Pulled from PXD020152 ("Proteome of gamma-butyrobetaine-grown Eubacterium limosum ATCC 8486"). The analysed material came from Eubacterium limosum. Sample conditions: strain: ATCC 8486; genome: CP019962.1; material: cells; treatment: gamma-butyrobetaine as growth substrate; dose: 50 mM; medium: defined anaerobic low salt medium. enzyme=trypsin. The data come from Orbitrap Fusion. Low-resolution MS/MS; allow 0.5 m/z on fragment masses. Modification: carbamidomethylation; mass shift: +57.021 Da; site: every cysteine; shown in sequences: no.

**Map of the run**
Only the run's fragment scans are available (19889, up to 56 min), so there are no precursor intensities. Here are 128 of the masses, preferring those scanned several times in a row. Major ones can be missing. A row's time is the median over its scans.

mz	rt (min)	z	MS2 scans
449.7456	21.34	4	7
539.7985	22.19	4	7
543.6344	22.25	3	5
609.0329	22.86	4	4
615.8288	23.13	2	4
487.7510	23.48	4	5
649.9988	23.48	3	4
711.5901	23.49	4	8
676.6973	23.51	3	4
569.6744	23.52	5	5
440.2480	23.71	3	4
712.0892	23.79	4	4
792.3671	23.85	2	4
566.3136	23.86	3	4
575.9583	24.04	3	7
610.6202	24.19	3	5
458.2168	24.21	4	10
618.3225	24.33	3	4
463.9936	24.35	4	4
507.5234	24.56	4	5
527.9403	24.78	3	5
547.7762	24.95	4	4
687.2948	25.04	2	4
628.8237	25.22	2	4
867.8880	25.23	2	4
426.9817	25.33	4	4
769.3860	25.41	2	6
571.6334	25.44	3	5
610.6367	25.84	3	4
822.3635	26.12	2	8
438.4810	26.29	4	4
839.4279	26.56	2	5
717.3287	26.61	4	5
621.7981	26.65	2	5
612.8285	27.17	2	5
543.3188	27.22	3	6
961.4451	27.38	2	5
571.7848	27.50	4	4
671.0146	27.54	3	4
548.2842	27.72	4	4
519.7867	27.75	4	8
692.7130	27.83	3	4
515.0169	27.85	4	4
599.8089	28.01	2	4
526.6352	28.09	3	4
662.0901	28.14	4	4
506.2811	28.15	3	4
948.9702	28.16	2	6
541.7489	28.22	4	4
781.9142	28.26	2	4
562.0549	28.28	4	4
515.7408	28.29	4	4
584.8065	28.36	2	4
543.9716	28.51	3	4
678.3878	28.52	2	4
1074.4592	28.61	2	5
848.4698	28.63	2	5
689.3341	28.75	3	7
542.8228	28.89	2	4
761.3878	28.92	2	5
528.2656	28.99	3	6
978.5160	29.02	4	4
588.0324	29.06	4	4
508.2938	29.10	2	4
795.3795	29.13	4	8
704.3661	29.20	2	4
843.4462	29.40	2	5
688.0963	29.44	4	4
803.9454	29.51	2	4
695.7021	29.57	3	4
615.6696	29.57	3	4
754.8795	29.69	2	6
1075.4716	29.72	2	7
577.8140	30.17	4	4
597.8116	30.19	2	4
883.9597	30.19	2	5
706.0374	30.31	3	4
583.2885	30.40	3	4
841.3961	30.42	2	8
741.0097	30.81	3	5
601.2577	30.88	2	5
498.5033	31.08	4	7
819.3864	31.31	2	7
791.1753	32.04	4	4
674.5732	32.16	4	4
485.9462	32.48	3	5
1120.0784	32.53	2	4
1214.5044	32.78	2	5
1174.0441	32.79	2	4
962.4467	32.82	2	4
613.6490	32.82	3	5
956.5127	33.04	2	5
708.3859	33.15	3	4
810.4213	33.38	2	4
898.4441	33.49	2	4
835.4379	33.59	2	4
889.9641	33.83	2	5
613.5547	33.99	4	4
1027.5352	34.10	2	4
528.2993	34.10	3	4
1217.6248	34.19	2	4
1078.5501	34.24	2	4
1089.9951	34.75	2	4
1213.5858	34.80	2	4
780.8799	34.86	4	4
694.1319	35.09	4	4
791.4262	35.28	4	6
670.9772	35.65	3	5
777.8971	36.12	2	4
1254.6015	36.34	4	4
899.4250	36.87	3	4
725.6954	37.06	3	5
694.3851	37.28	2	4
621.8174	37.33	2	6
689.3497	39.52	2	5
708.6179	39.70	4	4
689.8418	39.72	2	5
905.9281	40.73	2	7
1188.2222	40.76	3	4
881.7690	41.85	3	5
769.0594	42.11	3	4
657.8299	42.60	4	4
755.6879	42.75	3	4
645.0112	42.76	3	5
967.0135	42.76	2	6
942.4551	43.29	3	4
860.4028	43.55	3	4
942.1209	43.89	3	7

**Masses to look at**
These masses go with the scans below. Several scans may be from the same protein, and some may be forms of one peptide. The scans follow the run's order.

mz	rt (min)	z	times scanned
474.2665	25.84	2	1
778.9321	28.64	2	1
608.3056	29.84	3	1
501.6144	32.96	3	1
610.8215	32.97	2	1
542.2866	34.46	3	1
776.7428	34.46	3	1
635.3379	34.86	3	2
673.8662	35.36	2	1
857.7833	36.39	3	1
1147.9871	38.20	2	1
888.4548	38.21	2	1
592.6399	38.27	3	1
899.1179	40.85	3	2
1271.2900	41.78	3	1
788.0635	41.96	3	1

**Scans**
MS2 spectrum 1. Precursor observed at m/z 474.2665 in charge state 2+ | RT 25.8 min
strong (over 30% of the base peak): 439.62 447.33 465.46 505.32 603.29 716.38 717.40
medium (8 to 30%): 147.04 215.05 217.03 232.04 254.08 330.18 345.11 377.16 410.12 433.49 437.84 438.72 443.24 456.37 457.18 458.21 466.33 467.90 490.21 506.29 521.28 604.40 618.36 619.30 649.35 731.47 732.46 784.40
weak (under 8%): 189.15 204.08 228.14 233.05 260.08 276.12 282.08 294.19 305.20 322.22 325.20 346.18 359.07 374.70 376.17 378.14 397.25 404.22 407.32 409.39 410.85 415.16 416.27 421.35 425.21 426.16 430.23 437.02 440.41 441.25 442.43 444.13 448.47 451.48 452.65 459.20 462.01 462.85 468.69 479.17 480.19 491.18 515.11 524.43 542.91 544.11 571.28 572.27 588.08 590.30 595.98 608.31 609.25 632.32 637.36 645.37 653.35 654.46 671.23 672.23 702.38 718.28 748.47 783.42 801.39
ID: ACLILTEK [very high]
Labelled peaks: 147.04 = y1 | 204.08 = a2 | 232.04 = b2 | 276.12 = y2 | 345.11 = b3 | 377.16 = y3 | 378.14 = y3 isotope | 438.72 = y7++ | 465.46 = prec-H2O++ | 490.21 = y4 | 491.18 = y4 isotope | 571.28 = b5 | 603.29 = y5 | 604.40 = y5 isotope | 716.38 = y6 | 717.40 = y6 isotope | 783.42 = b7-H2O | 801.39 = b7

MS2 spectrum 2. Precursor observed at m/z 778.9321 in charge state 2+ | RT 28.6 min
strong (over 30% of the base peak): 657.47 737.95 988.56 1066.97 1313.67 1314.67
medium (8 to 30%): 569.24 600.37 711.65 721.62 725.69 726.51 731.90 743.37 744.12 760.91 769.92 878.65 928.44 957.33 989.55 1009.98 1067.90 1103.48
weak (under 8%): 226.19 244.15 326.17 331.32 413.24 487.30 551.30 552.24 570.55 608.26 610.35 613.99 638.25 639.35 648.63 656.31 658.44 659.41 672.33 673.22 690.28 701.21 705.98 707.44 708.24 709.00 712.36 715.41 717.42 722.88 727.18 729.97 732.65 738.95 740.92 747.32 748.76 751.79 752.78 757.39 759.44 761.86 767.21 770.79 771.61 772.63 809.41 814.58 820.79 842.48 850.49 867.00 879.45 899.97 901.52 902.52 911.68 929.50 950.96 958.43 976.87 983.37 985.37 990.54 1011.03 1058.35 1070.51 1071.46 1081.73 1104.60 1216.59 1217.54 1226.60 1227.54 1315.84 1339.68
ID: DKPLDSSVDLGVIAK [very high]
Labelled peaks: 226.19 = b2-H2O | 331.32 = y3 | 413.24 = y4-NH3 | 487.30 = y5 | 551.30 = b5-H2O | 569.24 = b5 | 600.37 = y6 | 638.25 = b6-H2O | 656.31 = b6 | 657.47 = y13++ | 715.41 = y7 | 721.62 = y14++ | 743.37 = b7 | 769.92 = prec-H2O++ | 842.48 = b8 | 901.52 = y9 | 957.33 = b9 | 958.43 = b9 isotope | 988.56 = y10 | 989.55 = y10 isotope | 1070.51 = b10 | 1071.46 = b10 isotope | 1103.48 = y11 | 1104.60 = y11 isotope | 1216.59 = y12 | 1217.54 = y12 isotope | 1226.60 = b12 | 1227.54 = b12 isotope | 1313.67 = y13 | 1314.67 = y13 isotope | 1339.68 = b13

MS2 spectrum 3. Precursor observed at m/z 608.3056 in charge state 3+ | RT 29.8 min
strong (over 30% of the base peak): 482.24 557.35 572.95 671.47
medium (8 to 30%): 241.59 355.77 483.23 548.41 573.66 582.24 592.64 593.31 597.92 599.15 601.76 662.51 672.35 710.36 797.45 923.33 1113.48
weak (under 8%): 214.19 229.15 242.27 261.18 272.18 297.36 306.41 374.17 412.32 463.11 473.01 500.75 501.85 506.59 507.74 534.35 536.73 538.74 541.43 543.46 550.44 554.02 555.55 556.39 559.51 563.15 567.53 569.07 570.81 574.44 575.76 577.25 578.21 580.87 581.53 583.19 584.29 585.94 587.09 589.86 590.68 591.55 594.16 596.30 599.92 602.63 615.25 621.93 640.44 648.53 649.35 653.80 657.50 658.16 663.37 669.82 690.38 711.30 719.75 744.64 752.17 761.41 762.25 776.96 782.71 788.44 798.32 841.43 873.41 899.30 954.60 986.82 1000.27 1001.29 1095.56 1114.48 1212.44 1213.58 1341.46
ID: DWTEHTETIVEPLPR [very high]
Labelled peaks: 241.59 = y4++ | 272.18 = y2 | 355.77 = y6++ | 412.32 = y7++ | 482.24 = y4 | 483.23 = y4 isotope | 500.75 = b8++ | 548.41 = b9-H2O++ | 557.35 = b9++ | 593.31 = y5-H2O | 594.16 = y5-H2O isotope | 597.92 = b10-H2O++ | 662.51 = b11-H2O++ | 671.47 = b11++ | 710.36 = y6 | 711.30 = y6 isotope | 719.75 = b12++ | 761.41 = y13++ | 899.30 = b7 | 1000.27 = b8 | 1001.29 = b8 isotope | 1113.48 = b9 | 1114.48 = b9 isotope | 1212.44 = b10 | 1213.58 = b10 isotope | 1341.46 = b11

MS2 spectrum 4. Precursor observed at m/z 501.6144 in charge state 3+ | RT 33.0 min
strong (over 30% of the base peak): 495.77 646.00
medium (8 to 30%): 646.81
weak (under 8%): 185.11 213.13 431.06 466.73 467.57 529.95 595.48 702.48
ID: VITMAELEEAIKR [high]
Labelled peaks: 185.11 = a2 | 213.13 = b2 | 495.77 = prec-H2O+++ | 529.95 = y9++ | 595.48 = y10++ | 646.00 = y11++ | 702.48 = y12++

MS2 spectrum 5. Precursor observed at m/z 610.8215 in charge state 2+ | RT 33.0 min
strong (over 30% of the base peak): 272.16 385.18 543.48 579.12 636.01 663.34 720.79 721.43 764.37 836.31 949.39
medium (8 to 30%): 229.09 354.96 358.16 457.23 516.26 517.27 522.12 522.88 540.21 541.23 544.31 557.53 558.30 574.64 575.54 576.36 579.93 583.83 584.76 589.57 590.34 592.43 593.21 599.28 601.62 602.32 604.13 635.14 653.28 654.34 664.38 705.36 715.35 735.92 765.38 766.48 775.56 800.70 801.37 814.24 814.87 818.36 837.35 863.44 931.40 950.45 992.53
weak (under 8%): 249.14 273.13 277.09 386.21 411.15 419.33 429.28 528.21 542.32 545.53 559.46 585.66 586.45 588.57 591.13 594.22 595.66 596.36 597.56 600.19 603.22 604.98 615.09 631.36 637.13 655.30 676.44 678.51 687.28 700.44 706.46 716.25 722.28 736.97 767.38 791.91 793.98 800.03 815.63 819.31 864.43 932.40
ID: LDEVTFMIPR [very high]
Labelled peaks: 229.09 = b2 | 272.16 = y2 | 358.16 = b3 | 385.18 = y3 | 386.21 = y3 isotope | 429.28 = a4 | 457.23 = b4 | 516.26 = y4 | 517.27 = y4 isotope | 540.21 = b5-H2O | 558.30 = b5 | 559.46 = b5 isotope | 663.34 = y5 | 664.38 = y5 isotope | 687.28 = b6-H2O | 705.36 = b6 | 706.46 = b6 isotope | 764.37 = y6 | 765.38 = y6 isotope | 818.36 = b7-H2O | 819.31 = b7-H2O isotope | 836.31 = b7 | 837.35 = b7 isotope | 863.44 = y7 | 864.43 = y7 isotope | 931.40 = b8-H2O | 932.40 = b8-H2O isotope | 949.39 = b8 | 950.45 = b8 isotope | 992.53 = y8

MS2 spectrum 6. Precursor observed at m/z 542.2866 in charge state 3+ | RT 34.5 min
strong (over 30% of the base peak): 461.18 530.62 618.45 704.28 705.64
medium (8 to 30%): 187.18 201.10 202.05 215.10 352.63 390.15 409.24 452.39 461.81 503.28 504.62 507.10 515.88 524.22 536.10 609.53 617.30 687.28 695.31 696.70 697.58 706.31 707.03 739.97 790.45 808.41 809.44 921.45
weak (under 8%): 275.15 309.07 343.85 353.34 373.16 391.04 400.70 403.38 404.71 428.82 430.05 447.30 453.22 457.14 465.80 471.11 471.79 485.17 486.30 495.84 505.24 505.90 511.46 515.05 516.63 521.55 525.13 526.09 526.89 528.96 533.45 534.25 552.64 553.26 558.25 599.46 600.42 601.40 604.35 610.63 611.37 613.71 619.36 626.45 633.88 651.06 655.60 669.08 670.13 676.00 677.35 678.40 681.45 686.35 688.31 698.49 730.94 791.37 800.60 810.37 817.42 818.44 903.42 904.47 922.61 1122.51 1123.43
ID: TLTYSELLSNLDQK [very high]
Labelled peaks: 187.18 = a2 | 215.10 = b2 | 275.15 = y2 | 352.63 = y6++ | 373.16 = y3-NH3 | 390.15 = y3 | 391.04 = y3 isotope | 404.71 = b7++ | 409.24 = y7++ | 452.39 = b8-H2O++ | 461.18 = b8++ or b4-H2O | 465.80 = y8++ | 503.28 = y4 | 504.62 = b9++ | 530.62 = y9++ | 609.53 = b11-H2O++ | 617.30 = y5 | 618.45 = b11++ | 686.35 = y6-H2O | 687.28 = y6-NH3 | 688.31 = y6-NH3 isotope | 695.31 = b6 | 704.28 = y6 | 705.64 = y12++ | 739.97 = b13++ | 808.41 = b7 | 809.44 = b7 isotope | 817.42 = y7 | 903.42 = b8-H2O | 904.47 = b8-H2O isotope | 921.45 = b8 | 922.61 = b8 isotope | 1122.51 = b10 | 1123.43 = b10 isotope

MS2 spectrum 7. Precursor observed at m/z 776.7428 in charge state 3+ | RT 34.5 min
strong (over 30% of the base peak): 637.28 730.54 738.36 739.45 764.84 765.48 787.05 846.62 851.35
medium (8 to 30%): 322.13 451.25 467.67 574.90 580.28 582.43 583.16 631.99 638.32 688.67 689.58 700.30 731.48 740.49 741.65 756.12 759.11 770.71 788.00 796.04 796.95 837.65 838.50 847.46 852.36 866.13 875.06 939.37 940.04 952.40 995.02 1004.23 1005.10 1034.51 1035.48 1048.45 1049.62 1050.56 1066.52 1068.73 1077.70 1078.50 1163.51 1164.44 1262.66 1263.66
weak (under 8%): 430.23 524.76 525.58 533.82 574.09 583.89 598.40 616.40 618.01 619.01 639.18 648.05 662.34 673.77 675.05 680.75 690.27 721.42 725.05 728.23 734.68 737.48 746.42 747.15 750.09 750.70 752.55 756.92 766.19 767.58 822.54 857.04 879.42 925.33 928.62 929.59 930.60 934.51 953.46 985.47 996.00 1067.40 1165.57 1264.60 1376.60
ID: LVEISEHLLEVNTITGEEFR [very high]
Labelled peaks: 322.13 = y2 | 451.25 = y3 | 533.82 = y9++ | 580.28 = y4 | 582.43 = b10++ | 583.16 = y10++ | 631.99 = b11++ | 637.28 = y5 | 638.32 = y5 isotope | 730.54 = b13-H2O++ | 738.36 = y6 | 770.71 = prec-H2O+++ | 787.05 = b14-H2O++ | 796.04 = b14++ | 837.65 = b15-H2O++ | 846.62 = b15++ | 851.35 = y7 | 852.36 = y7 isotope | 866.13 = b16-H2O++ | 875.06 = b16++ | 939.37 = b17++ | 952.40 = y8 | 953.46 = y8 isotope | 995.02 = b18-H2O++ | 1004.23 = b18++ | 1034.51 = b9 | 1035.48 = b9 isotope | 1048.45 = y9-H2O | 1066.52 = y9 | 1067.40 = y9 isotope | 1068.73 = b19-H2O++ | 1077.70 = b19++ | 1163.51 = b10 | 1164.44 = b10 isotope | 1262.66 = b11 | 1263.66 = b11 isotope | 1376.60 = b12

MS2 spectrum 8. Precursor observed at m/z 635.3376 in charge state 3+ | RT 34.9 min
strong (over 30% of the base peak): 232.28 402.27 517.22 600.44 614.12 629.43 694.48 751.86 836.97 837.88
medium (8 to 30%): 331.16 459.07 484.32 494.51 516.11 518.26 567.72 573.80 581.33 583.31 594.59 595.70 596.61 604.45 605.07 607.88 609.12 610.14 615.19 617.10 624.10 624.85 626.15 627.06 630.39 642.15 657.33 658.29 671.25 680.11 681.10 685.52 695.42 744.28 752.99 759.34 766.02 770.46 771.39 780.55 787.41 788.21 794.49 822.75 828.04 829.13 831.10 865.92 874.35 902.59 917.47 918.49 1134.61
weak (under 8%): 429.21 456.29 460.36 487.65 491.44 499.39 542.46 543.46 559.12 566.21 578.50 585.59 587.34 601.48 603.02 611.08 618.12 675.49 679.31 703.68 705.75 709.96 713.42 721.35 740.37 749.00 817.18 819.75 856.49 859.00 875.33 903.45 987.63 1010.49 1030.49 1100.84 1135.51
ID: KSAPCIIFIDEIDAVGR [very high]
Labelled peaks: 232.28 = y2 | 331.16 = y3 | 402.27 = y4 | 494.51 = y9++ | 517.22 = y5 | 518.26 = y5 isotope | 567.72 = y10++ | 573.80 = b10++ | 629.43 = prec-H2O+++ | 657.33 = b6 | 681.10 = y12++ | 685.52 = b12-H2O++ | 694.48 = b12++ | 751.86 = b13++ | 759.34 = y7 | 770.46 = b7 | 787.41 = b14++ | 828.04 = b15-H2O++ | 836.97 = b15++ | 865.92 = b16++ | 874.35 = y8 | 875.33 = y8 isotope | 917.47 = b8 | 918.49 = b8 isotope | 987.63 = y9 | 1030.49 = b9 | 1134.61 = y10 | 1135.51 = y10 isotope

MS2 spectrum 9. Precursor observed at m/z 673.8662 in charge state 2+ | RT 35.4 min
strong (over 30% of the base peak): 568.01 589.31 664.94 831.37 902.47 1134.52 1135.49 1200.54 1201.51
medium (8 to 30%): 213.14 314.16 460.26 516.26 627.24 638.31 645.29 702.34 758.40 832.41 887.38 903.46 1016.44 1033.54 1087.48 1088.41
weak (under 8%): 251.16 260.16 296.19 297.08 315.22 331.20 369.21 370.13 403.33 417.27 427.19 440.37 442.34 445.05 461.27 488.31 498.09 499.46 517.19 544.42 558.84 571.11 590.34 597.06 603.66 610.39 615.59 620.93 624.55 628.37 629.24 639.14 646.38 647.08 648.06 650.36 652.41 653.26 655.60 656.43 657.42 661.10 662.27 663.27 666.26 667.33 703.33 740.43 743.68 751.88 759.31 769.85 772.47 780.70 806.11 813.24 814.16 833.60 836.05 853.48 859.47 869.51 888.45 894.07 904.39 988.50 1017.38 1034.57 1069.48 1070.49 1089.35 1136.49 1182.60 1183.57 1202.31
ID: VITMAELEEAIK [very high]
Labelled peaks: 213.14 = b2 | 260.16 = y2 | 296.19 = b3-H2O | 314.16 = b3 | 331.20 = y3 | 417.27 = a4 | 427.19 = b4-H2O | 460.26 = y4 | 461.27 = y4 isotope | 516.26 = b5 | 568.01 = y10++ | 589.31 = y5 | 590.34 = y5 isotope | 627.24 = b6-H2O | 628.37 = b6-H2O isotope | 645.29 = b6 | 646.38 = b6 isotope | 664.94 = prec-H2O++ | 702.34 = y6 | 703.33 = y6 isotope | 740.43 = b7-H2O | 758.40 = b7 | 759.31 = b7 isotope | 831.37 = y7 | 832.41 = y7 isotope | 859.47 = a8 | 887.38 = b8 | 888.45 = b8 isotope | 902.47 = y8 | 903.46 = y8 isotope | 988.50 = a9 | 1016.44 = b9 | 1017.38 = b9 isotope | 1033.54 = y9 | 1034.57 = y9 isotope | 1069.48 = b10-H2O | 1070.49 = b10-H2O isotope | 1087.48 = b10 | 1088.41 = b10 isotope | 1134.52 = y10 | 1135.49 = y10 isotope | 1182.60 = b11-H2O | 1183.57 = b11-H2O isotope | 1200.54 = b11 | 1201.51 = b11 isotope

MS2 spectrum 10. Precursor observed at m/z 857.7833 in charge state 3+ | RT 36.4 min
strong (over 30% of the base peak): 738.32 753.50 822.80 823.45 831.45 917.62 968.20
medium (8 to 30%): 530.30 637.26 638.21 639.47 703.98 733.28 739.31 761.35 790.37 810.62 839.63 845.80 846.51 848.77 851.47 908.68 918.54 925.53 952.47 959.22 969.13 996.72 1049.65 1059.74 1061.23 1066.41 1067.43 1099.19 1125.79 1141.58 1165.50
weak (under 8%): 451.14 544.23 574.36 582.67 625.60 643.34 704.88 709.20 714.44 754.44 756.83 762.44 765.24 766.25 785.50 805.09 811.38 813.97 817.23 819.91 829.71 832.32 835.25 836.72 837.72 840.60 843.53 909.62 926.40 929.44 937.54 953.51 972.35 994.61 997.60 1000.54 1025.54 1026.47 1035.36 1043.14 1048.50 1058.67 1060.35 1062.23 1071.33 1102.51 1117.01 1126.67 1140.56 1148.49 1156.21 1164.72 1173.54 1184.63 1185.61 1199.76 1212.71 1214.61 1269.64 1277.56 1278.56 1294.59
Compared with scan 7, this peptide measures about 243.12 Da heavier. Recurring here: that scan's y3, y5, y6, y7, y8 and y9. Shifted by that mass, divided by the ion's charge: that scan's b10++ to 703.98 (b12++ here), b11++ to 753.50 (b13++ here), b14++ to 917.62 (b16++ here), b15++ to 968.20 (b17++ here), b16++ to 996.72 (b18++ here).
ID: DKLVEISEHLLEVNTITGEEFR [very high]
Labelled peaks: 451.14 = y3 | 637.26 = y5 | 638.21 = y5 isotope | 639.47 = b11++ | 703.98 = b12++ | 738.32 = y6 | 739.31 = y6 isotope | 753.50 = b13++ | 761.35 = y13++ | 785.50 = b7 | 810.62 = b14++ | 851.47 = y7 | 908.68 = b16-H2O++ | 917.62 = b16++ | 937.54 = y16++ | 952.47 = y8 | 953.51 = y8 isotope | 959.22 = b17-H2O++ | 968.20 = b17++ | 996.72 = b18++ | 1048.50 = y9-H2O | 1049.65 = y18-H2O++ | 1061.23 = b19++ | 1066.41 = y9 | 1067.43 = y9 isotope | 1099.19 = y19-H2O++ | 1125.79 = b20++ | 1148.49 = y10-NH3 | 1165.50 = y10 | 1294.59 = y11

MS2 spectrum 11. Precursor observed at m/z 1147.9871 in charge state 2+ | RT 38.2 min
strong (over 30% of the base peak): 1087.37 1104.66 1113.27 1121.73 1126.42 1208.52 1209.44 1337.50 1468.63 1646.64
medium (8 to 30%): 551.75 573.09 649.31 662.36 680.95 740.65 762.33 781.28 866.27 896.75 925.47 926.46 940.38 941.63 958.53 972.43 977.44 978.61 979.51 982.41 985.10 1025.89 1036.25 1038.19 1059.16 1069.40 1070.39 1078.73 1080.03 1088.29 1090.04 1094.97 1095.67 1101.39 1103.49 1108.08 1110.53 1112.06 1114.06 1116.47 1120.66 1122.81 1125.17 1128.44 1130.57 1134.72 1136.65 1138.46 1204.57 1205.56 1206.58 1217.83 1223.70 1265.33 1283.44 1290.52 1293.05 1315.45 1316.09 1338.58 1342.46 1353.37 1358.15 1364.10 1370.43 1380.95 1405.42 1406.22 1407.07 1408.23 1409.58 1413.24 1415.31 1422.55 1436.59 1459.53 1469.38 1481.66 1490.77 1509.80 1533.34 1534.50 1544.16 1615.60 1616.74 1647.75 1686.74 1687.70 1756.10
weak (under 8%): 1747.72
ID: DESGGYAFMEPWYLTSNDGR [very high]
Labelled peaks: 649.31 = y6 | 762.33 = y7 | 925.47 = y8 or y15++ | 940.38 = b9-H2O | 982.41 = y17++ | 1025.89 = y18++ | 1069.40 = b10-H2O | 1070.39 = b10-H2O isotope | 1087.37 = b10 | 1088.29 = b10 isotope | 1208.52 = y10 | 1209.44 = y10 isotope | 1337.50 = y11 | 1338.58 = y11 isotope | 1370.43 = b12 | 1468.63 = y12 | 1615.60 = y13 | 1646.64 = b14 | 1647.75 = b14 isotope | 1686.74 = y14 | 1687.70 = y14 isotope | 1747.72 = b15

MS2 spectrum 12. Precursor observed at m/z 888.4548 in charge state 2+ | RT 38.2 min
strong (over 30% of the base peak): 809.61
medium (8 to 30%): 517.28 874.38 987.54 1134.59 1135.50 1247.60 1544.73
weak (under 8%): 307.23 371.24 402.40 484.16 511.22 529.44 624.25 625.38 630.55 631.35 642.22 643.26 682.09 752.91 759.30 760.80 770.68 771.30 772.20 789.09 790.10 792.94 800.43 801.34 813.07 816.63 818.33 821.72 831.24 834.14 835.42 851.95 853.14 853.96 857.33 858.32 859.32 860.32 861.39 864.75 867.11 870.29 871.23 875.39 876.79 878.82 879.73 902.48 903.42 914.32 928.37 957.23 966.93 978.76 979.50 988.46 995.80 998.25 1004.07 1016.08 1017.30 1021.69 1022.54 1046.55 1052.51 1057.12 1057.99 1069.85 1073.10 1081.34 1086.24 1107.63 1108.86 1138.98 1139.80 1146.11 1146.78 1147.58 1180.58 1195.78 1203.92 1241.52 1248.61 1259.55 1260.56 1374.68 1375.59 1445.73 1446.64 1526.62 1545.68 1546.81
Compared with scan 8, the neutral mass is about 128.10 Da lighter. Recurring here: scan 8's y5, y7, y8, y9 and y10. Shifted by that mass: that scan's b7 to 642.22 (b6 here), b9 to 902.48 (b8 here).
ID: SAPCIIFIDEIDAVGR [very high]
Labelled peaks: 511.22 = b5-H2O | 517.28 = y5 | 642.22 = b6 | 643.26 = b6 isotope | 759.30 = y7 | 771.30 = b7-H2O | 772.20 = b7-H2O isotope | 809.61 = y14++ | 857.33 = y8-NH3 | 858.32 = y8-NH3 isotope | 874.38 = y8 | 875.39 = y8 isotope | 902.48 = b8 | 987.54 = y9 | 988.46 = y9 isotope | 1134.59 = y10 | 1135.50 = y10 isotope | 1247.60 = y11 | 1248.61 = y11 isotope | 1259.55 = b11 | 1260.56 = b11 isotope | 1374.68 = b12 | 1375.59 = b12 isotope | 1544.73 = b14 | 1545.68 = b14 isotope

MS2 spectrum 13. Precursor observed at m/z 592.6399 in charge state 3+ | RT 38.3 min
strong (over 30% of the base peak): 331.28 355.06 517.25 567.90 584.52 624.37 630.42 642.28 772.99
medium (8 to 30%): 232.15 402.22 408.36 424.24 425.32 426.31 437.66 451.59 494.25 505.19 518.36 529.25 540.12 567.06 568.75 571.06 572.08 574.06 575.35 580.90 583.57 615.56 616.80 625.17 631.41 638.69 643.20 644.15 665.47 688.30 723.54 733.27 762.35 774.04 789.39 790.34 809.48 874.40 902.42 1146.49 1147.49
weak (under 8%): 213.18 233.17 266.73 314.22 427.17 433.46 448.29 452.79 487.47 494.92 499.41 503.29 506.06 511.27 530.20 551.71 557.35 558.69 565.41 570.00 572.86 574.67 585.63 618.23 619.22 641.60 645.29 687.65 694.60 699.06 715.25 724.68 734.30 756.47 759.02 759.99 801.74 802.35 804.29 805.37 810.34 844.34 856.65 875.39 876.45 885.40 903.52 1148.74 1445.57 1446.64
Same neutral mass as scan 12, at another charge and at about the same time. Shared peaks include that scan's b6, b8, y5, y8 and y14++.
ID: SAPCIIFIDEIDAVGR [very high]
Labelled peaks: 232.15 = y2 | 314.22 = y3-NH3 | 331.28 = y3 | 402.22 = y4 | 437.66 = y8++ | 451.59 = b8++ | 494.25 = y9++ | 511.27 = b5-H2O | 517.25 = y5 | 518.36 = y5 isotope | 529.25 = b5 | 530.20 = b5 isotope | 567.90 = y10++ | 574.06 = b10++ | 615.56 = y11-H2O++ | 624.37 = y11++ | 630.42 = y6 or b11++ | 642.28 = b6 | 643.20 = b6 isotope | 688.30 = b12++ | 723.54 = b13++ | 772.99 = b14++ | 789.39 = b7 | 809.48 = y14++ | 874.40 = y8 | 875.39 = y8 isotope | 902.42 = b8 | 903.52 = b8 isotope | 1146.49 = b10 | 1147.49 = b10 isotope | 1445.57 = b13

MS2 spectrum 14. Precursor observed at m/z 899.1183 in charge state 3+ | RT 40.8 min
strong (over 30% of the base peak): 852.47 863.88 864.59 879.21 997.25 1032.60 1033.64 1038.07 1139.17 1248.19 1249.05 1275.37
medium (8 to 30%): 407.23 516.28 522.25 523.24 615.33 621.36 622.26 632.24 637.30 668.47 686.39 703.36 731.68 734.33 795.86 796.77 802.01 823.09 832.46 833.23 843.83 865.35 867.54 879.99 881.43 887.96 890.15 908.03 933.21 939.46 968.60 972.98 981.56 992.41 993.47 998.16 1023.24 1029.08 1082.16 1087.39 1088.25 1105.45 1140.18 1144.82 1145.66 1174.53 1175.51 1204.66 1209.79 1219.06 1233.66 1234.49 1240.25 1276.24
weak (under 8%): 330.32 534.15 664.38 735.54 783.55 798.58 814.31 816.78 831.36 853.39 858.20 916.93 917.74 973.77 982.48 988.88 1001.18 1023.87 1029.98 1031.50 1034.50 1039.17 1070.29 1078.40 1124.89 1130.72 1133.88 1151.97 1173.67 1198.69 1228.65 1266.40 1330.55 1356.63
ID: VTFANVAGADEEKEELEEIVDFLK [very high]
Labelled peaks: 407.23 = y3 | 516.28 = b5-NH3 | 522.25 = y4 | 523.24 = y4 isotope | 615.33 = b6-NH3 | 621.36 = y5 | 622.26 = y5 isotope | 632.24 = b6 | 686.39 = b7-NH3 | 703.36 = b7 | 731.68 = b14++ | 734.33 = y6 | 795.86 = b15++ | 814.31 = b9-NH3 | 831.36 = b9 | 852.47 = b16++ | 908.03 = b17-H2O++ | 916.93 = b17++ | 933.21 = y15++ | 968.60 = y16++ | 981.56 = b18++ | 992.41 = y8 | 993.47 = y8 isotope | 997.25 = y17++ | 1029.08 = b19-H2O++ | 1032.60 = y18++ | 1038.07 = b19++ | 1082.16 = y19++ | 1105.45 = y9 | 1139.17 = y20++ | 1174.53 = y21++ | 1204.66 = b12 | 1219.06 = b22++ | 1234.49 = y10 | 1248.19 = y22++ | 1275.37 = b23++

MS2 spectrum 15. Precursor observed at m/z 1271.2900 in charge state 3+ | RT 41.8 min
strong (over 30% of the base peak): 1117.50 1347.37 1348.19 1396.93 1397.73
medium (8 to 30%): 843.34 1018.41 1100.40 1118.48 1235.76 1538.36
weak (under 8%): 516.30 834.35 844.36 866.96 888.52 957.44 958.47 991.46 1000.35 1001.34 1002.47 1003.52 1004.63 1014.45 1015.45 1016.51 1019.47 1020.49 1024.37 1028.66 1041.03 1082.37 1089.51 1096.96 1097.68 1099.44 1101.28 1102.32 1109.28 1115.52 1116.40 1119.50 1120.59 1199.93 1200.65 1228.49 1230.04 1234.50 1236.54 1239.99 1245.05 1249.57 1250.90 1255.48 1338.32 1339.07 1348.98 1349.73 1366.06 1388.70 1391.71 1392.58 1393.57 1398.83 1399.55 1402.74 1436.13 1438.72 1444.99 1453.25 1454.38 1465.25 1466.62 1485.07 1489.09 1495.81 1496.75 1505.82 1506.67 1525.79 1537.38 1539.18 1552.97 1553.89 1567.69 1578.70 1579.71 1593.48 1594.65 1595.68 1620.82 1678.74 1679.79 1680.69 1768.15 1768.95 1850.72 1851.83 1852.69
ID: LANGDSFEAIVPQYLIDEQISDYITGNPDQNIEK at M+2 [high]
Labelled peaks: 834.35 = b8 | 843.34 = y7 | 844.36 = y7 isotope | 957.44 = y8 | 958.47 = y8 isotope | 1000.35 = b10-H2O | 1001.34 = b10-NH3 | 1002.47 = b10-NH3 isotope | 1014.45 = y9 | 1015.45 = y9 isotope | 1018.41 = b10 | 1019.47 = b10 isotope | 1099.44 = b11-H2O | 1100.40 = b11-NH3 or b20-H2O++ | 1115.52 = y10 | 1116.40 = y10 isotope | 1117.50 = b11 | 1118.48 = b11 isotope | 1228.49 = y11 | 1234.50 = y21++ | 1347.37 = y23++ | 1391.71 = y12 | 1392.58 = y12 isotope | 1396.93 = y24++ | 1453.25 = y25++ | 1506.67 = y13

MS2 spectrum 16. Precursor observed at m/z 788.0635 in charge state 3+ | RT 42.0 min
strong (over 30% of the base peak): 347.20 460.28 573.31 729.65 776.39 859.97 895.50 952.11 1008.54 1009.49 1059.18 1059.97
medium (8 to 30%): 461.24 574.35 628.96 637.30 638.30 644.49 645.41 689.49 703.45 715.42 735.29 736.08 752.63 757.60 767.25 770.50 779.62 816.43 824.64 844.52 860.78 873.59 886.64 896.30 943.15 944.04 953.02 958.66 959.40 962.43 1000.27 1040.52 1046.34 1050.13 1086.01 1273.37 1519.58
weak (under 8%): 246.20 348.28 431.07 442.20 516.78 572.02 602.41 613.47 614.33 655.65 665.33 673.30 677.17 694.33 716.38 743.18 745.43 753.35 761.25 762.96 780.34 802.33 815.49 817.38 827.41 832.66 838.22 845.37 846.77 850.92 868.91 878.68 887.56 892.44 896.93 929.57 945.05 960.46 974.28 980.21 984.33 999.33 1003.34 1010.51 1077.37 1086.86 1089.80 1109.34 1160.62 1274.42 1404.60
ID: GTPGFTGADLENLMNEAALLTAR [very high]
Labelled peaks: 246.20 = y2 | 347.20 = y3 | 460.28 = y4 | 461.24 = y4 isotope | 573.31 = y5 | 574.35 = y5 isotope | 637.30 = b13++ | 644.49 = y6 | 715.42 = y7 | 716.38 = y7 isotope | 776.39 = a9 | 815.49 = b16-H2O++ | 824.64 = b16++ | 827.41 = y8-NH3 | 844.52 = y8 | 845.37 = y8 isotope | 850.92 = b17-H2O++ | 859.97 = b17++ | 886.64 = b18-H2O++ | 895.50 = b18++ | 943.15 = b19-H2O++ or y18-H2O++ | 952.11 = y18++ or b19++ | 958.66 = y9 | 1008.54 = b20++ | 1046.34 = b11 | 1050.13 = b21-H2O++ | 1059.18 = b21++ | 1160.62 = b12 | 1404.60 = b14

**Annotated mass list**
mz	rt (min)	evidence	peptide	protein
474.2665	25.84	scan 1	ACLILTEK	ftsH
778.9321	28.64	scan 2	DKPLDSSVDLGVIAK	ftsH
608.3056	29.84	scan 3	DWTEHTETIVEPLPR	DUF2804 domain-containing protein (A0AAC9QR08)
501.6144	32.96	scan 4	VITMAELEEAIKR	ftsH
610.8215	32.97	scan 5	LDEVTFMIPR	DUF2804 domain-containing protein (A0AAC9QR08)
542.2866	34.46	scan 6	TLTYSELLSNLDQK	ftsH
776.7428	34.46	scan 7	LVEISEHLLEVNTITGEEFR	ftsH
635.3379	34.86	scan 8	KSAPCIIFIDEIDAVGR	ftsH
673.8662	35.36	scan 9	VITMAELEEAIK	ftsH
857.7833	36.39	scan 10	DKLVEISEHLLEVNTITGEEFR	ftsH
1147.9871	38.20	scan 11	DESGGYAFMEPWYLTSNDGR	DUF2804 domain-containing protein (A0AAC9QR08)
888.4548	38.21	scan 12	SAPCIIFIDEIDAVGR	ftsH
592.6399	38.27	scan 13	SAPCIIFIDEIDAVGR	ftsH
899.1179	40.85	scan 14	VTFANVAGADEEKEELEEIVDFLK	ftsH
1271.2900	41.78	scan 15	LANGDSFEAIVPQYLIDEQISDYITGNPDQNIEK at M+2	ftsH
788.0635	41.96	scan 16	GTPGFTGADLENLMNEAALLTAR	ftsH

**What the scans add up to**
- Scans 1, 2, 4, 6, 7, 8, 9, 10, 12, 13, 14, 15 and 16: 12 peptides of ATP-dependent zinc metalloprotease FtsH (ftsH, A0AAC9QTL7). These scans cover residues 34-47, 63-96, 161-184, 254-270, 349-386, 391-403, 571-578 and 580-601 of its 627 residues.
- Scans 3, 5 and 11: 3 peptides of DUF2804 domain-containing protein (B2M23_00410, A0AAC9QR08). These scans cover residues 82-96 and 258-287 of its 346 residues.